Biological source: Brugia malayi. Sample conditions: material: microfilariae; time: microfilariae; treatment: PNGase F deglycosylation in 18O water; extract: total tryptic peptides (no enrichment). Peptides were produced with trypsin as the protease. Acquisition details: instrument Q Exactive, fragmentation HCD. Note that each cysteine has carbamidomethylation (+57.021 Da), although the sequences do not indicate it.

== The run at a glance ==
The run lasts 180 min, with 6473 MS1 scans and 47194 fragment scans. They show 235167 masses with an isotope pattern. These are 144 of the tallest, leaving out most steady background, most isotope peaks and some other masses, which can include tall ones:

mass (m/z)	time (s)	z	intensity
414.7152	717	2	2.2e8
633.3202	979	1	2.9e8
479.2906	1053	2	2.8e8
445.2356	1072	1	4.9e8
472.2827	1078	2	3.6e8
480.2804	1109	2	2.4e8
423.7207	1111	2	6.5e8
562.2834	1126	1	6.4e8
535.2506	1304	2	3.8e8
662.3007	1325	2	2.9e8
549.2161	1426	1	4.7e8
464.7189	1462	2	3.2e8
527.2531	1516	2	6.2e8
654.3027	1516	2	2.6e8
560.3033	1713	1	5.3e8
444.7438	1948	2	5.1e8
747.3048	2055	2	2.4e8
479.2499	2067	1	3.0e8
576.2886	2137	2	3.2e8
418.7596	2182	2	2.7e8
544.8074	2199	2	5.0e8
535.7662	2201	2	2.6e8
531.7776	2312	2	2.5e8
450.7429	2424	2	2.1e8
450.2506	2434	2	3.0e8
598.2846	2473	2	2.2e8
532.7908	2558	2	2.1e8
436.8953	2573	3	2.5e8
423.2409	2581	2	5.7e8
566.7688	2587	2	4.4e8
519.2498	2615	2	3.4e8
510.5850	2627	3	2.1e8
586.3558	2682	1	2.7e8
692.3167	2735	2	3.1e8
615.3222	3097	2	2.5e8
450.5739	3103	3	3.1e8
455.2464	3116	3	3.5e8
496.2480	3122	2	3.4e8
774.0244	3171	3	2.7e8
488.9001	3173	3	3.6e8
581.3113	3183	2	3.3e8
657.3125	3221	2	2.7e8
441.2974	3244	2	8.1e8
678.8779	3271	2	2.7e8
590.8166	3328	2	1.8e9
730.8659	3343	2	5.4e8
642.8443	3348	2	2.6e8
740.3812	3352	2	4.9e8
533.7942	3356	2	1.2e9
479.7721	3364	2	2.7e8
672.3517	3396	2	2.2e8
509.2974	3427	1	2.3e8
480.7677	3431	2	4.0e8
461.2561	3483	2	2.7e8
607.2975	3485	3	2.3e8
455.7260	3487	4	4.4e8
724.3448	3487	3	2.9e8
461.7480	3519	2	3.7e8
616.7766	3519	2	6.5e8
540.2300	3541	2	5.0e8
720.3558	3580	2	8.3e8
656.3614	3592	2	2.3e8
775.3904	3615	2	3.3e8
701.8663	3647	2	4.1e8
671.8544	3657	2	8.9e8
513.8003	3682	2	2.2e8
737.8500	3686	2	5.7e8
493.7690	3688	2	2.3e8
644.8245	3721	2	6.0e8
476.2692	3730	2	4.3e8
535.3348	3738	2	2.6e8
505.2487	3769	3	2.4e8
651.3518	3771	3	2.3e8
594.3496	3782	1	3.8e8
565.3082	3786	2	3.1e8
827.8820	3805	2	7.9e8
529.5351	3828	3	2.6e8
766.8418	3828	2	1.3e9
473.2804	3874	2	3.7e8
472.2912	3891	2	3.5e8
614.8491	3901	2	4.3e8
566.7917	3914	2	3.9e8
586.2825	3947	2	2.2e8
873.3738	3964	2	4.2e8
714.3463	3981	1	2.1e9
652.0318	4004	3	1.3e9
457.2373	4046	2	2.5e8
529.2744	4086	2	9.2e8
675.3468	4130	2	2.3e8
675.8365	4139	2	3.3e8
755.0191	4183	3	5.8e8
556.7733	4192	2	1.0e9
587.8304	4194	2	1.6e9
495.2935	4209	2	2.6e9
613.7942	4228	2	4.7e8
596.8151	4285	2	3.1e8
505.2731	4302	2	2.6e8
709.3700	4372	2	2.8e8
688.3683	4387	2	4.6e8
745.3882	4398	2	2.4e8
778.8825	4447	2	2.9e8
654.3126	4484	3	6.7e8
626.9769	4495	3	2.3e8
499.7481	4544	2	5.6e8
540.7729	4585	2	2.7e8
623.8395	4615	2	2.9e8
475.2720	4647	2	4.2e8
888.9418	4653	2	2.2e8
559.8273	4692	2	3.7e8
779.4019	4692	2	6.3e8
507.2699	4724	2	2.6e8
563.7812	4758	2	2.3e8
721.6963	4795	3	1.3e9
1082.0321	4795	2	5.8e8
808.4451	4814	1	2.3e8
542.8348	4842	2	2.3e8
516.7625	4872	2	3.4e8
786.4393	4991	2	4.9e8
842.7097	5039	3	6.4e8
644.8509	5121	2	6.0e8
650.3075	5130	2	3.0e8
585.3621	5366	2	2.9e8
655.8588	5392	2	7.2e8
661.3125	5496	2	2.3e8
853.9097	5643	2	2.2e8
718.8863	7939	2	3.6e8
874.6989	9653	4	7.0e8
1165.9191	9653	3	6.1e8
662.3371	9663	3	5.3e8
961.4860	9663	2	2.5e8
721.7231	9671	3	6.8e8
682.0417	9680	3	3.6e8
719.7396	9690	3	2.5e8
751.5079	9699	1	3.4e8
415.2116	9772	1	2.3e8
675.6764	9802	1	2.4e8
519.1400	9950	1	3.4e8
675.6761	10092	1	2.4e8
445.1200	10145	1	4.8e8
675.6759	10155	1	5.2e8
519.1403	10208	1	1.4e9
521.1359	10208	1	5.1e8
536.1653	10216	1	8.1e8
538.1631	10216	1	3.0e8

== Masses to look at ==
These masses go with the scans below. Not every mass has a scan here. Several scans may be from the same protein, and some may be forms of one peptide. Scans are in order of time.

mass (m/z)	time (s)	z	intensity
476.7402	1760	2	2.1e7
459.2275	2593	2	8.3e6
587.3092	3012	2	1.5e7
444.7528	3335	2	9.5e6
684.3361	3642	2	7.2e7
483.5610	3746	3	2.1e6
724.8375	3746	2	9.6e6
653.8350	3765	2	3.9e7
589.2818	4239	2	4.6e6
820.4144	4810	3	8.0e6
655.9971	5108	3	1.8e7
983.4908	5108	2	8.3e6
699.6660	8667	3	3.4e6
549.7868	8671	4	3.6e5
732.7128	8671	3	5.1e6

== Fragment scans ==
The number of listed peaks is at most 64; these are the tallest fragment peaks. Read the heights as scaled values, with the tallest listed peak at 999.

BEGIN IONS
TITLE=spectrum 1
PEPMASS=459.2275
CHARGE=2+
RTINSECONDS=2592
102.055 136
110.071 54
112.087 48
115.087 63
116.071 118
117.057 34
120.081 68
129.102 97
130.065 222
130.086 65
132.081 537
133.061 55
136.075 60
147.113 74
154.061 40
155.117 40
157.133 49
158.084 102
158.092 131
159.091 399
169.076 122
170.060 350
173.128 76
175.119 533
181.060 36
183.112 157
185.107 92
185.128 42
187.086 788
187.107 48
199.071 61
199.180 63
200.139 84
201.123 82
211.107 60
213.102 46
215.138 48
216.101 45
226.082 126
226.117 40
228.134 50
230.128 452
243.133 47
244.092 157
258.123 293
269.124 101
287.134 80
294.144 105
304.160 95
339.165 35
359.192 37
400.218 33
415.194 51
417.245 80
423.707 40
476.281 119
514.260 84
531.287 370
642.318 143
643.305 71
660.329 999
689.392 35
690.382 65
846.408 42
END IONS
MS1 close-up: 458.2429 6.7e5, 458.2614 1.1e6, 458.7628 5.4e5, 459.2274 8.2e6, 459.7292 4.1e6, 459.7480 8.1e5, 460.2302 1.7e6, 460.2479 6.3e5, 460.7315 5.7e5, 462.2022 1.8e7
Proposed peptides:
1) AWENLER (prob. 0.99)
Protein: Spectrin beta chain (Bma-unc-70, A0A1I9G2K0)
What each peak is: 102.06 = immonium E; 112.09 = immonium R-NH3; 158.09 = y1-NH3+; 159.09 = immonium W; 175.12 = y1+; 200.14 = NL-CO internal; 215.14 = LE-CO internal; 226.08 = EN-H2O internal; 228.13 = NL internal; 230.13 = a2+; 243.13 = LE internal; 244.09 = EN internal; 258.12 = b2+; 287.13 = y2-NH3+; 304.16 = y2+; 400.22 = y3-NH3+; 415.19 = y6-NH3++; 417.25 = y3+; 423.71 = y6++; 514.26 = y4-NH3+; 531.29 = y4+; 642.32 = y5-H2O+; 643.31 = y5-NH3+; 660.33 = y5+; 846.41 = y6+

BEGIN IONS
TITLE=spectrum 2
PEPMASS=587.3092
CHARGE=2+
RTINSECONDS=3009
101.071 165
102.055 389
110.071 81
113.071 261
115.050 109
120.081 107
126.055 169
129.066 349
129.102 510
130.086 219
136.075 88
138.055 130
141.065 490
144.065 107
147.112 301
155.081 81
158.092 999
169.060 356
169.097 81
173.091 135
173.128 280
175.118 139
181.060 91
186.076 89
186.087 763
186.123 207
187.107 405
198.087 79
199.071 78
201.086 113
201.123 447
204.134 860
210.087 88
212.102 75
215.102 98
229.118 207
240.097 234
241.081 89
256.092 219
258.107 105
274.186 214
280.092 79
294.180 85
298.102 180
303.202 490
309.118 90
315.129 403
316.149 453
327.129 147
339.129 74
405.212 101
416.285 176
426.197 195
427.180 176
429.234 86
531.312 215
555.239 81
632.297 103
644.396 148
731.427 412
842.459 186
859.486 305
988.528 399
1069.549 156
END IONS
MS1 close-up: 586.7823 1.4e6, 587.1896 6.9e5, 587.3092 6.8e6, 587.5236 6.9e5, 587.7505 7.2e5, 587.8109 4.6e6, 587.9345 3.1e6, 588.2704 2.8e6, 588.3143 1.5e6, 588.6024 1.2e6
Proposed peptides:
1) NAEQSLDIVGK (prob. 0.99)
Protein: Spectrin beta chain (Bma-unc-70, A0A1I9G2K0)
What each peak is: 101.07 = immonium Q; 102.06 = immonium E; 129.10 = y1-H2O+; 130.09 = y1-NH3+; 147.11 = y1+; 158.09 = a2+; 169.06 = b2-NH3+; 173.09 = AE-CO internal; 173.13 = SL-CO internal; 186.09 = b2+; 186.12 = y2-H2O+; 187.11 = y2-NH3+; 201.09 = AE internal; 201.12 = SL internal; 204.13 = y2+; 229.12 = LD internal; 240.10 = EQ-H2O internal; 258.11 = EQ internal; 298.10 = b3-NH3+; 303.20 = y3+; 315.13 = b3+; 316.15 = SLD internal; 416.29 = y4+; 429.23 = SLDI internal; 531.31 = y5+; 644.40 = y6+; 731.43 = y7+; 842.46 = y8-NH3+; 859.49 = y8+; 988.53 = y9+

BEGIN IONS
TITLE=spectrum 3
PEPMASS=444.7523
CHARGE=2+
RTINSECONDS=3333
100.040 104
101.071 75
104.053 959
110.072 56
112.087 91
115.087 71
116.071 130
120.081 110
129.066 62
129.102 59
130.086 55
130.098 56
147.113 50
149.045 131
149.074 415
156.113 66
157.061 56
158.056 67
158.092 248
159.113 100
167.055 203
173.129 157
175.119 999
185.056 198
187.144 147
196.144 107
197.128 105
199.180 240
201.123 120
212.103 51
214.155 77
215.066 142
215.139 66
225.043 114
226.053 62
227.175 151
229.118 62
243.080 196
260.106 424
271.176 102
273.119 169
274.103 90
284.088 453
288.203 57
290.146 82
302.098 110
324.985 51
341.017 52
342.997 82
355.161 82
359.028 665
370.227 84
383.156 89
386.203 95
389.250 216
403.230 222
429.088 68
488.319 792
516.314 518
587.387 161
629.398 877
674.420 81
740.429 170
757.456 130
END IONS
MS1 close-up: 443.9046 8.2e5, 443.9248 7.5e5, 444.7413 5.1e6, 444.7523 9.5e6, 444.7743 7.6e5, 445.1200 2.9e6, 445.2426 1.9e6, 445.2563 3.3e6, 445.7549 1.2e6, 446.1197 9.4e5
Proposed peptides:
1) MQILLDR (prob. 0.98)
Protein: Spectrin beta chain (Bma-unc-70, A0A1I9G2K0)
What each peak is: 101.07 = immonium Q; 104.05 = immonium M; 112.09 = immonium R-NH3; 158.09 = y1-NH3+; 175.12 = y1+; 199.18 = IL-CO internal; 201.12 = LD-CO internal; 227.18 = IL internal; 229.12 = LD internal; 243.08 = b2-NH3+; 260.11 = b2+; 273.12 = y2-NH3+; 290.15 = y2+; 370.23 = y6-H2O++; 386.20 = y3-NH3+; 403.23 = y3+; 516.31 = y4+; 629.40 = y5+; 740.43 = y6-NH3+; 757.46 = y6+

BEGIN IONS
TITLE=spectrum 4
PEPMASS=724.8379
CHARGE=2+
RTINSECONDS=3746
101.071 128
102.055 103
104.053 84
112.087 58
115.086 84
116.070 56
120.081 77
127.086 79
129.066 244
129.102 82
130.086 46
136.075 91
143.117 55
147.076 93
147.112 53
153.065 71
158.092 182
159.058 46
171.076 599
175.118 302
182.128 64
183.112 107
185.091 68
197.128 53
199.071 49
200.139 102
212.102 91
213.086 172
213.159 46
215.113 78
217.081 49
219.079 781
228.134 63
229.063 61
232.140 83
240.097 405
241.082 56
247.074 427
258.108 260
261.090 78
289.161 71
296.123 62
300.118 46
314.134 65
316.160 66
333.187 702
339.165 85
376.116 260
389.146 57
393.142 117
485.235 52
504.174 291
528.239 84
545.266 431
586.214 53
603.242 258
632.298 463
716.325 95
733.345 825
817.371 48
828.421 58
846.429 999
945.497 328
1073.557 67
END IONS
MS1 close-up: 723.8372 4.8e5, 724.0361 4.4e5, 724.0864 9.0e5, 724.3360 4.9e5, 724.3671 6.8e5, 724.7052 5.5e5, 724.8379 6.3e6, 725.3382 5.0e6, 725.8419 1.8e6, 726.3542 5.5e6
Proposed peptides:
1) DMEQVLTSPDTGR (prob. 0.99)
Protein: Spectrin beta chain (Bma-unc-70, A0A1I9G2K0)
What each peak is: 101.07 = immonium Q; 102.06 = immonium E; 104.05 = immonium M; 112.09 = immonium R-NH3; 158.09 = y1-NH3+; 175.12 = y1+; 185.09 = SP internal; 199.07 = DT-H2O internal; 200.14 = QV-CO internal; 213.09 = PD internal; 213.16 = VL internal; 215.11 = y2-NH3+; 217.08 = DT internal; 219.08 = a2+; 228.13 = QV internal; 229.06 = b2-H2O+; 232.14 = y2+; 240.10 = EQ-H2O internal; 247.07 = b2+; 258.11 = EQ internal; 261.09 = ME internal; 296.12 = PDT-H2O internal; 300.12 = SPD internal; 314.13 = PDT internal; 316.16 = y3-NH3+; 333.19 = y3+; 376.12 = b3+; 389.15 = MEQ internal; 504.17 = b4+; 528.24 = y5-NH3+; 545.27 = y5+; 586.21 = b5-NH3+; 603.24 = b5+; 632.30 = y6+; 716.33 = b6+; 733.35 = y7+; 817.37 = b7+; 828.42 = y8-H2O+; 846.43 = y8+; 945.50 = y9+; 1073.56 = y10+

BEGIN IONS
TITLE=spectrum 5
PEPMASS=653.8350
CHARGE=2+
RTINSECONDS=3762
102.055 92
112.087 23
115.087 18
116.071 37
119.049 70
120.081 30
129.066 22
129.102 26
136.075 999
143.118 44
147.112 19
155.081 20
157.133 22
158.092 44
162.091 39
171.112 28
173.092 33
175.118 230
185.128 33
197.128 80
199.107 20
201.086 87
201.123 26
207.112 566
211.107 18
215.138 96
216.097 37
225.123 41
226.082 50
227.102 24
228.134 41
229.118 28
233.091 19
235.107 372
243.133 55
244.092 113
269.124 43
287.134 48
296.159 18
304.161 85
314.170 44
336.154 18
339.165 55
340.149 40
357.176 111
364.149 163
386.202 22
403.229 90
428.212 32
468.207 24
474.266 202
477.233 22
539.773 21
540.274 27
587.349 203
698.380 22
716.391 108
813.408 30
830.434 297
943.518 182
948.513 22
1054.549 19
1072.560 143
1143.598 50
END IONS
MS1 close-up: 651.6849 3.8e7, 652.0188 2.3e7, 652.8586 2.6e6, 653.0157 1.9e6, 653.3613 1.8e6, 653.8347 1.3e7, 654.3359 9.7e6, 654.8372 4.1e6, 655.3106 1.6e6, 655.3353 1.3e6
Proposed peptides:
1) YAELNELAVER (prob. 0.99)
Protein: Spectrin beta chain (Bma-unc-70, A0A1I9G2K0)
What each peak is: 102.06 = immonium E; 112.09 = immonium R-NH3; 136.08 = immonium Y; 143.12 = AV-CO internal; 157.13 = LA-CO internal; 158.09 = y1-NH3+; 171.11 = AV internal; 173.09 = AE-CO internal; 175.12 = y1+; 185.13 = LA internal; 201.09 = AE internal; 201.12 = VE-CO internal; 207.11 = a2+; 211.11 = VE-H2O internal; 215.14 = EL-CO internal; 216.10 = NE-CO internal; 225.12 = EL-H2O internal; 226.08 = NE-H2O internal; 228.13 = LN internal; 229.12 = VE internal; 235.11 = b2+; 243.13 = EL internal; 244.09 = NE internal; 287.13 = y2-NH3+; 296.16 = AEL-H2O internal; 304.16 = y2+; 314.17 = AEL internal; 336.15 = a3+; 339.17 = ELN-H2O internal; 357.18 = ELN internal; 364.15 = b3+; 386.20 = y3-NH3+; 403.23 = y3+; 428.21 = AELN internal; 474.27 = y4+; 477.23 = b4+; 587.35 = y5+; 698.38 = y6-H2O+; 716.39 = y6+; 813.41 = y7-NH3+; 830.43 = y7+; 943.52 = y8+; 1054.55 = y9-H2O+; 1072.56 = y9+; 1143.60 = y10+

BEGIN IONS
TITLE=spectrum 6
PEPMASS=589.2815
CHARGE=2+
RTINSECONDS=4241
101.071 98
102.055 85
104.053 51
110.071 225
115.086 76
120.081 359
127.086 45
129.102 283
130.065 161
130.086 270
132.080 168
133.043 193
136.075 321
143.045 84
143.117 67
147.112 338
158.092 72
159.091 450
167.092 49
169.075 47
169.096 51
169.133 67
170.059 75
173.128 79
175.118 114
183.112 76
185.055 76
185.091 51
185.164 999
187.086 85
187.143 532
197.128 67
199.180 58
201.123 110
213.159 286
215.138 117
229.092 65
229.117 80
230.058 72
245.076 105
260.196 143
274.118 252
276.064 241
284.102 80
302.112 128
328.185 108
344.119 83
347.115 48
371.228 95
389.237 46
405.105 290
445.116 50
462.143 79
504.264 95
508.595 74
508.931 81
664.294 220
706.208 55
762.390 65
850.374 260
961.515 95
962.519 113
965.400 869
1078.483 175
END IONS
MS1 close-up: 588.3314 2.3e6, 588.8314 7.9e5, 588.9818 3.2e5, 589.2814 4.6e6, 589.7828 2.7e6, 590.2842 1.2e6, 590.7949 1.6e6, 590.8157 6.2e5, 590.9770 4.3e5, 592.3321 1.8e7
Proposed peptides:
1) VLDWCDEIK (prob. 0.99)
Protein: Spectrin beta chain (Bma-unc-70, A0A1I9G2K0)
What each peak is: 102.06 = immonium E; 129.10 = y1-H2O+; 130.09 = y1-NH3+; 133.04 = immonium C(cam); 147.11 = y1+; 159.09 = immonium W; 185.16 = a2+; 201.12 = LD-CO internal; 213.16 = b2+; 229.12 = LD internal; 245.08 = DE internal; 260.20 = y2+; 274.12 = DW-CO internal; 276.06 = CD internal; 302.11 = DW internal; 328.19 = b3+; 347.12 = WC internal; 371.23 = y3-H2O+; 389.24 = y3+; 405.11 = CDE internal; 462.14 = DWC internal; 504.26 = y4+; 664.29 = y5+; 850.37 = y6+; 965.40 = y7+; 1078.48 = y8+

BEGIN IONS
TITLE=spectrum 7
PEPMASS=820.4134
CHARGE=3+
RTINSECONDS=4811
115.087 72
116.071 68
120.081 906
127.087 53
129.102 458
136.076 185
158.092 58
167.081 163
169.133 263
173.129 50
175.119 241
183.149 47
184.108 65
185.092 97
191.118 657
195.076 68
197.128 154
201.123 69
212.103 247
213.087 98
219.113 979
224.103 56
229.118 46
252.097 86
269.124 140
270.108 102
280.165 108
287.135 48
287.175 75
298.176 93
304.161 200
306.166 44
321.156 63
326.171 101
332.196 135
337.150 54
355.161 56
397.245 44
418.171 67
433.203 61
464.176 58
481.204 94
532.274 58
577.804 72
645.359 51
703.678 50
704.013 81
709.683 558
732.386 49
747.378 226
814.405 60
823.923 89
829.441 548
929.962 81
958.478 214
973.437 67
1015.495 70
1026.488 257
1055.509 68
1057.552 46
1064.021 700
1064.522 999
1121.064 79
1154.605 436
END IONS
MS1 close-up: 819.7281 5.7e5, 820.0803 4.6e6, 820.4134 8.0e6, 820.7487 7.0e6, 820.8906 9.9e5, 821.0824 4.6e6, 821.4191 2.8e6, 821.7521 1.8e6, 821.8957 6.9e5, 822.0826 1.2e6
Proposed peptides:
1) FALPNGPDGSGYKPVEPSLVEER at M+1 (prob. 0.99)
Protein: Spectrin beta chain (Bma-unc-70, A0A1I9G2K0)
What each peak is: 120.08 = immonium F; 136.08 = immonium Y; 158.09 = y1-NH3+; 167.08 = PS-H2O internal; 169.13 = PV-CO internal; 173.13 = SL-CO internal; 175.12 = y1+; 184.11 = PN-CO internal; 185.09 = PS internal; 191.12 = a2+; 197.13 = PV internal; 201.12 = SL internal; 212.10 = PN internal; 213.09 = PD internal; 219.11 = b2+; 229.12 = VE internal; 269.12 = PNG internal; 270.11 = GPD internal; 280.17 = PSL-H2O internal; 287.14 = y2-NH3+; 298.18 = PSL internal; 304.16 = y2+; 326.17 = PVE internal; 332.20 = b3+; 397.25 = PSLV internal; 433.20 = y3+; 481.20 = PNGPD internal; 532.27 = y4+; 577.80 = y10++; 645.36 = y5+; 709.68 = y20+++; 732.39 = y6+; 747.38 = y21+++; 814.41 = p-NH3+++; 823.92 = y15++; 829.44 = y7+; 929.96 = y17++; 958.48 = y8+; 1015.50 = y19++; 1055.51 = y20-NH3++; 1057.55 = y9+; 1064.02 = y20++; 1064.52 = y20++ isotope; 1154.61 = y10+

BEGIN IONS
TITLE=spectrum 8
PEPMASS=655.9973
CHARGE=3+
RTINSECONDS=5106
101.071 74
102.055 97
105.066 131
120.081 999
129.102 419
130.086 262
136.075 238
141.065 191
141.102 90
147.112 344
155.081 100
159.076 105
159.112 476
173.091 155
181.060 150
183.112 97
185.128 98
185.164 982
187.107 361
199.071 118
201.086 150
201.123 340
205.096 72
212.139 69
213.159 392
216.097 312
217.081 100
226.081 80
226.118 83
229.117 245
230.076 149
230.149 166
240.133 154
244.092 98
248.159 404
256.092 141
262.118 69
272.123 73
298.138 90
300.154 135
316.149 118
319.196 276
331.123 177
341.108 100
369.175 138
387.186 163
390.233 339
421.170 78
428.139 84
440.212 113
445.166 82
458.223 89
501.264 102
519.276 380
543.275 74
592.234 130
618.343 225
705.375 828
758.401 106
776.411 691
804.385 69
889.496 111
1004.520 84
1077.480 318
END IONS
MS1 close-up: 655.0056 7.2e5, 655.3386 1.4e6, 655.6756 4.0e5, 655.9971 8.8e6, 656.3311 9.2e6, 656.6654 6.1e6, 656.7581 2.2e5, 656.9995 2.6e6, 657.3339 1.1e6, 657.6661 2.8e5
Proposed peptides:
1) LVSQDNFGTDLASVEAATK (prob. 0.99)
Protein: Spectrin beta chain (Bma-unc-70, A0A1I9G2K0)
What each peak is: 101.07 = immonium Q; 102.06 = immonium E; 120.08 = immonium F; 129.10 = y1-H2O+; 130.09 = y1-NH3+; 141.07 = GT-H2O internal; 147.11 = y1+; 155.08 = AT-H2O internal; 159.08 = GT internal; 173.09 = AT internal; 185.13 = LA internal; 185.16 = a2+; 187.11 = y4-NH3++; 199.07 = TD-H2O internal; 201.09 = EA internal; 201.12 = DL-CO internal; 205.10 = FG internal; 213.16 = b2+; 216.10 = SQ internal; 217.08 = TD internal; 229.12 = DL internal; 230.08 = DN internal; 230.15 = y2-H2O+; 244.09 = QD internal; 248.16 = y2+; 262.12 = NF internal; 272.12 = EAA internal; 298.14 = SVE-H2O internal; 300.15 = DLA internal; 316.15 = SVE internal; 319.20 = y3+; 331.12 = SQD internal; 387.19 = GTDL internal; 390.23 = y4+; 421.17 = FGTD internal; 445.17 = SQDN internal; 501.26 = y5-H2O+; 519.28 = y5+; 543.28 = b5+; 618.34 = y6+; 705.38 = y7+; 758.40 = y8-H2O+; 776.41 = y8+; 804.39 = b7+; 889.50 = y9+; 1004.52 = y10+; 1077.48 = b10+

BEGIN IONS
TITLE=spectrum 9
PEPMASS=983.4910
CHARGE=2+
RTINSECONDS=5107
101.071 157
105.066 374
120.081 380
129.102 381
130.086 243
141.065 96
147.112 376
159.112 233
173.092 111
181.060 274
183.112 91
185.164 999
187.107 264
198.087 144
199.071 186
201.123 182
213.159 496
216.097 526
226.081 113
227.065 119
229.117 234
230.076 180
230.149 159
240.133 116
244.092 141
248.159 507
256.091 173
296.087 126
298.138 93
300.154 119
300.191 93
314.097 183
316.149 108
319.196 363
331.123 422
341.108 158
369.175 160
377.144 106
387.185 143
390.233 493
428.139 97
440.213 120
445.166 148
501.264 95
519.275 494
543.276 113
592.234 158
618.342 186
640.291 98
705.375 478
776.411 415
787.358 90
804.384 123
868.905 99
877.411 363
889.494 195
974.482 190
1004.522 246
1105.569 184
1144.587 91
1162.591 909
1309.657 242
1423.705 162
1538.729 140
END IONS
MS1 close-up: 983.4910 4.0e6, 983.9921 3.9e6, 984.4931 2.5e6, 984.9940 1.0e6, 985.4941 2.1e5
The same neutral mass as scan 8, in a different charge state and at about the same time. Recurring here: that scan's y3+, y4+, y5+, y6+, y7+, y8+, y9+ and y10+.
Proposed peptides:
1) LVSQDNFGTDLASVEAATK (prob. 0.99)
Protein: Spectrin beta chain (Bma-unc-70, A0A1I9G2K0)
What each peak is: 101.07 = immonium Q; 120.08 = immonium F; 129.10 = y1-H2O+; 130.09 = y1-NH3+; 147.11 = y1+; 159.11 = VS-CO internal; 173.09 = AT internal; 185.16 = a2+; 187.11 = VS internal; 198.09 = SQ-H2O internal; 201.12 = DL-CO internal; 213.16 = b2+; 216.10 = SQ internal; 229.12 = DL internal; 230.08 = DN internal; 230.15 = y2-H2O+; 244.09 = QD internal; 248.16 = y2+; 298.14 = SVE-H2O internal; 300.15 = DLA internal; 300.19 = b3+; 316.15 = SVE internal; 319.20 = y3+; 331.12 = SQD internal; 377.14 = DNF internal; 387.19 = GTDL internal; 390.23 = y4+; 445.17 = SQDN internal; 501.26 = y5-H2O+; 519.28 = y5+; 543.28 = b5+; 618.34 = y6+; 640.29 = b6-NH3+; 705.38 = y7+; 776.41 = y8+; 787.36 = b7-NH3+; 804.38 = b7+; 868.91 = y17-NH3++; 877.41 = y17++; 889.49 = y9+; 974.48 = p-H2O++; 1004.52 = y10+; 1105.57 = y11+; 1144.59 = y12-H2O+; 1162.59 = y12+; 1309.66 = y13+; 1423.71 = y14+; 1538.73 = y15+

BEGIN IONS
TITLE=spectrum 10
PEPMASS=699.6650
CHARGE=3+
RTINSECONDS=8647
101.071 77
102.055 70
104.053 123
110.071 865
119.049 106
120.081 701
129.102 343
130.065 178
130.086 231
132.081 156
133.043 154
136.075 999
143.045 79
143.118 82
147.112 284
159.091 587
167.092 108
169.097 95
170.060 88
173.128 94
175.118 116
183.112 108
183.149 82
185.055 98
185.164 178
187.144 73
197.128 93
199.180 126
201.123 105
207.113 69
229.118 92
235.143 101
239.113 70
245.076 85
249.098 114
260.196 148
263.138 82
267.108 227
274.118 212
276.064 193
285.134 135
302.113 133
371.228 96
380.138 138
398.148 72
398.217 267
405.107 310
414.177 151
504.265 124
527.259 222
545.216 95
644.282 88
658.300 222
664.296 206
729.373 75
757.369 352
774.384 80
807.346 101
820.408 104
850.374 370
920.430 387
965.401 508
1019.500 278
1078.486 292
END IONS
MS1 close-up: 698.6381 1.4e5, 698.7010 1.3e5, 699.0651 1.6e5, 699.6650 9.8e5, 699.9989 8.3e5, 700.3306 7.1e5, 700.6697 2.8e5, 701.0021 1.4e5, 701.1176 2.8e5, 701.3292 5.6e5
Against scan 6, the neutral mass is about 919.42 Da heavier. Recurring here: that scan's y1+, y2+, y4+, y5+, y6+, y7+ and y8+.
Proposed peptides:
1) IFHEMVYVLDWCDEIK (prob. 0.99)
Protein: Spectrin beta chain (Bma-unc-70, A0A1I9G2K0)
What each peak is: 102.06 = immonium E; 104.05 = immonium M; 110.07 = immonium H; 120.08 = immonium F; 129.10 = y1-H2O+; 130.09 = y1-NH3+; 133.04 = immonium C(cam); 136.08 = immonium Y; 147.11 = y1+; 159.09 = immonium W; 201.12 = LD-CO internal; 229.12 = LD internal; 235.14 = VY-CO internal; 239.11 = HE-CO internal; 245.08 = DE internal; 249.10 = HE-H2O internal; 260.20 = y2+; 263.14 = VY internal; 267.11 = HE internal; 274.12 = DW-CO internal; 276.06 = CD internal; 285.13 = FH internal; 302.11 = DW internal; 371.23 = y3-H2O+; 380.14 = HEM-H2O internal; 398.15 = HEM internal; 398.22 = b3+; 405.11 = CDE internal; 414.18 = FHE internal; 504.27 = y4+; 527.26 = b4+; 545.22 = FHEM internal; 658.30 = b5+; 664.30 = y5+; 729.37 = a6+; 757.37 = b6+; 850.37 = y6+; 920.43 = b7+; 965.40 = y7+; 1019.50 = b8+; 1078.49 = y8+

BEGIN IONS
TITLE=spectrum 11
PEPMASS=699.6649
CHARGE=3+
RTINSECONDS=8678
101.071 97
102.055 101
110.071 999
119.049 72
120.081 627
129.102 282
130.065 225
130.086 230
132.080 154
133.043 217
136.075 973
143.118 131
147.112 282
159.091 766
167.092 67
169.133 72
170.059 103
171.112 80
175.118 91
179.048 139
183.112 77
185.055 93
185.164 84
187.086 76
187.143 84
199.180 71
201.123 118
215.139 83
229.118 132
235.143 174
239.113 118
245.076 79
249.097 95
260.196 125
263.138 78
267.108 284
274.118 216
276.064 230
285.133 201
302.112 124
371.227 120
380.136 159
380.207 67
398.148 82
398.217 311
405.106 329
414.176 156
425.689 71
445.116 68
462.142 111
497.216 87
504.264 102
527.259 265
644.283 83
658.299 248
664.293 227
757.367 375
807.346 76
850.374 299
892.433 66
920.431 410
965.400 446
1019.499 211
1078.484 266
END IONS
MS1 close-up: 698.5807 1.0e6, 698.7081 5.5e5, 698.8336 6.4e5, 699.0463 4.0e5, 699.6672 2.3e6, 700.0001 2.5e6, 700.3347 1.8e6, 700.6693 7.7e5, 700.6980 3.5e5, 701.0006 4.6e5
Same precursor as scan 10. Shared peaks include that scan's b8+, y1+, y2+, y4+, y5+, y6+, y7+ and y8+.
Proposed peptides:
1) IFHEMVYVLDWCDEIK (prob. 0.99)
Protein: Spectrin beta chain (Bma-unc-70, A0A1I9G2K0)
What each peak is: 102.06 = immonium E; 110.07 = immonium H; 120.08 = immonium F; 129.10 = y1-H2O+; 130.09 = y1-NH3+; 133.04 = immonium C(cam); 136.08 = immonium Y; 147.11 = y1+; 159.09 = immonium W; 201.12 = LD-CO internal; 229.12 = LD internal; 235.14 = VY-CO internal; 239.11 = HE-CO internal; 245.08 = DE internal; 249.10 = HE-H2O internal; 260.20 = y2+; 263.14 = VY internal; 267.11 = HE internal; 274.12 = DW-CO internal; 276.06 = CD internal; 285.13 = FH internal; 302.11 = DW internal; 371.23 = y3-H2O+; 380.14 = HEM-H2O internal; 380.21 = b3-H2O+; 398.15 = HEM internal; 398.22 = b3+; 405.11 = CDE internal; 414.18 = FHE internal; 425.69 = y6++; 462.14 = DWC internal; 497.22 = HEMV internal; 504.26 = y4+; 527.26 = b4+; 658.30 = b5+; 664.29 = y5+; 757.37 = b6+; 850.37 = y6+; 892.43 = a7+; 920.43 = b7+; 965.40 = y7+; 1019.50 = b8+; 1078.48 = y8+

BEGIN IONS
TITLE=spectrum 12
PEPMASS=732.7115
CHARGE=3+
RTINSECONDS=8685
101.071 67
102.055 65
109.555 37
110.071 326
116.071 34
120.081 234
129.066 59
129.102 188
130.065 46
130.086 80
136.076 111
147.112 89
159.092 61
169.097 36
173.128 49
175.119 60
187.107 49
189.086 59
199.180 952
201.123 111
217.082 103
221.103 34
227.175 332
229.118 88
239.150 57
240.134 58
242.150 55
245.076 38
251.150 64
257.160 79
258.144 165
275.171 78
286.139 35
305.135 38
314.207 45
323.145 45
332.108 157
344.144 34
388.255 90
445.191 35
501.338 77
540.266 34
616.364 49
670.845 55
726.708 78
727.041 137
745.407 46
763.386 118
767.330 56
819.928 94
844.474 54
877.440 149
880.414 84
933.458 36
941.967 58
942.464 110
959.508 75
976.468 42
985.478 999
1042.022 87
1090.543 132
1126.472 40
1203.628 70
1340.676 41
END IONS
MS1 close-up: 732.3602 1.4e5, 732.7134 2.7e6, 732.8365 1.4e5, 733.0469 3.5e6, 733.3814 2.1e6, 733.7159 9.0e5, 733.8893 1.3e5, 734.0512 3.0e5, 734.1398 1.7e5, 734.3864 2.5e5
Proposed peptides:
1) LLSEDLGQHLMDVEDLLQK (prob. 0.99)
Protein: Spectrin beta chain (Bma-unc-70, A0A1I9G2K0)
What each peak is: 101.07 = immonium Q; 102.06 = immonium E; 110.07 = immonium H; 129.10 = y1-H2O+; 130.09 = y1-NH3+; 147.11 = y1+; 173.13 = LS-CO internal; 189.09 = SE-CO internal; 199.18 = a2+; 201.12 = LS internal; 217.08 = SE internal; 227.18 = b2+; 229.12 = DL internal; 242.15 = LQ internal; 245.08 = ED internal; 251.15 = HL internal; 257.16 = y2-H2O+; 258.14 = y2-NH3+; 275.17 = y2+; 286.14 = DLG internal; 314.21 = b3+; 323.15 = GQH internal; 332.11 = SED internal; 344.14 = DVE internal; 388.26 = y3+; 445.19 = LSED internal; 501.34 = y4+; 540.27 = b5-H2O+; 616.36 = y5+; 670.85 = y11++; 726.71 = p-H2O+++; 727.04 = p-NH3+++; 745.41 = y6+; 763.39 = y13++; 819.93 = y14++; 844.47 = y7+; 877.44 = y15++; 933.46 = y16-NH3++; 941.97 = y16++; 942.46 = y16++ isotope; 959.51 = y8+; 976.47 = b9-NH3+; 985.48 = y17++; 1042.02 = y18++; 1090.54 = y9+; 1203.63 = y10+; 1340.68 = y11+

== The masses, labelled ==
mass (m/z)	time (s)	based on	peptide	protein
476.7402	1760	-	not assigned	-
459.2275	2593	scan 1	AWENLER	Bma-unc-70
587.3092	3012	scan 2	NAEQSLDIVGK	Bma-unc-70
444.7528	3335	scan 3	MQILLDR	Bma-unc-70
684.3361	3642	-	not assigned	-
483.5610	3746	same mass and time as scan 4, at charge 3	DMEQVLTSPDTGR	Bma-unc-70
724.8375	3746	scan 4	DMEQVLTSPDTGR	Bma-unc-70
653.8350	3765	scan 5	YAELNELAVER	Bma-unc-70
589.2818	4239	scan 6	VLDWCDEIK	Bma-unc-70
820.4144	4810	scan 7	FALPNGPDGSGYKPVEPSLVEER at M+1	Bma-unc-70
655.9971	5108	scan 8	LVSQDNFGTDLASVEAATK	Bma-unc-70
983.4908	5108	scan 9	LVSQDNFGTDLASVEAATK	Bma-unc-70
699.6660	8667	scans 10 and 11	IFHEMVYVLDWCDEIK	Bma-unc-70
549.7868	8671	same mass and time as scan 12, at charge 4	LLSEDLGQHLMDVEDLLQK	Bma-unc-70
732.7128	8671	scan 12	LLSEDLGQHLMDVEDLLQK	Bma-unc-70

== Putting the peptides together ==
- Scans 1, 2, 3, 4, 5, 6, 7, 8, 9, 10, 11 and 12: 10 peptides of Spectrin beta chain (Bma-unc-70, A0A1I9G2K0). These scans cover residues 445-451, 494-512, 583-598, 601-619, 644-684, 710-722 and 736-746 of its 2416 residues.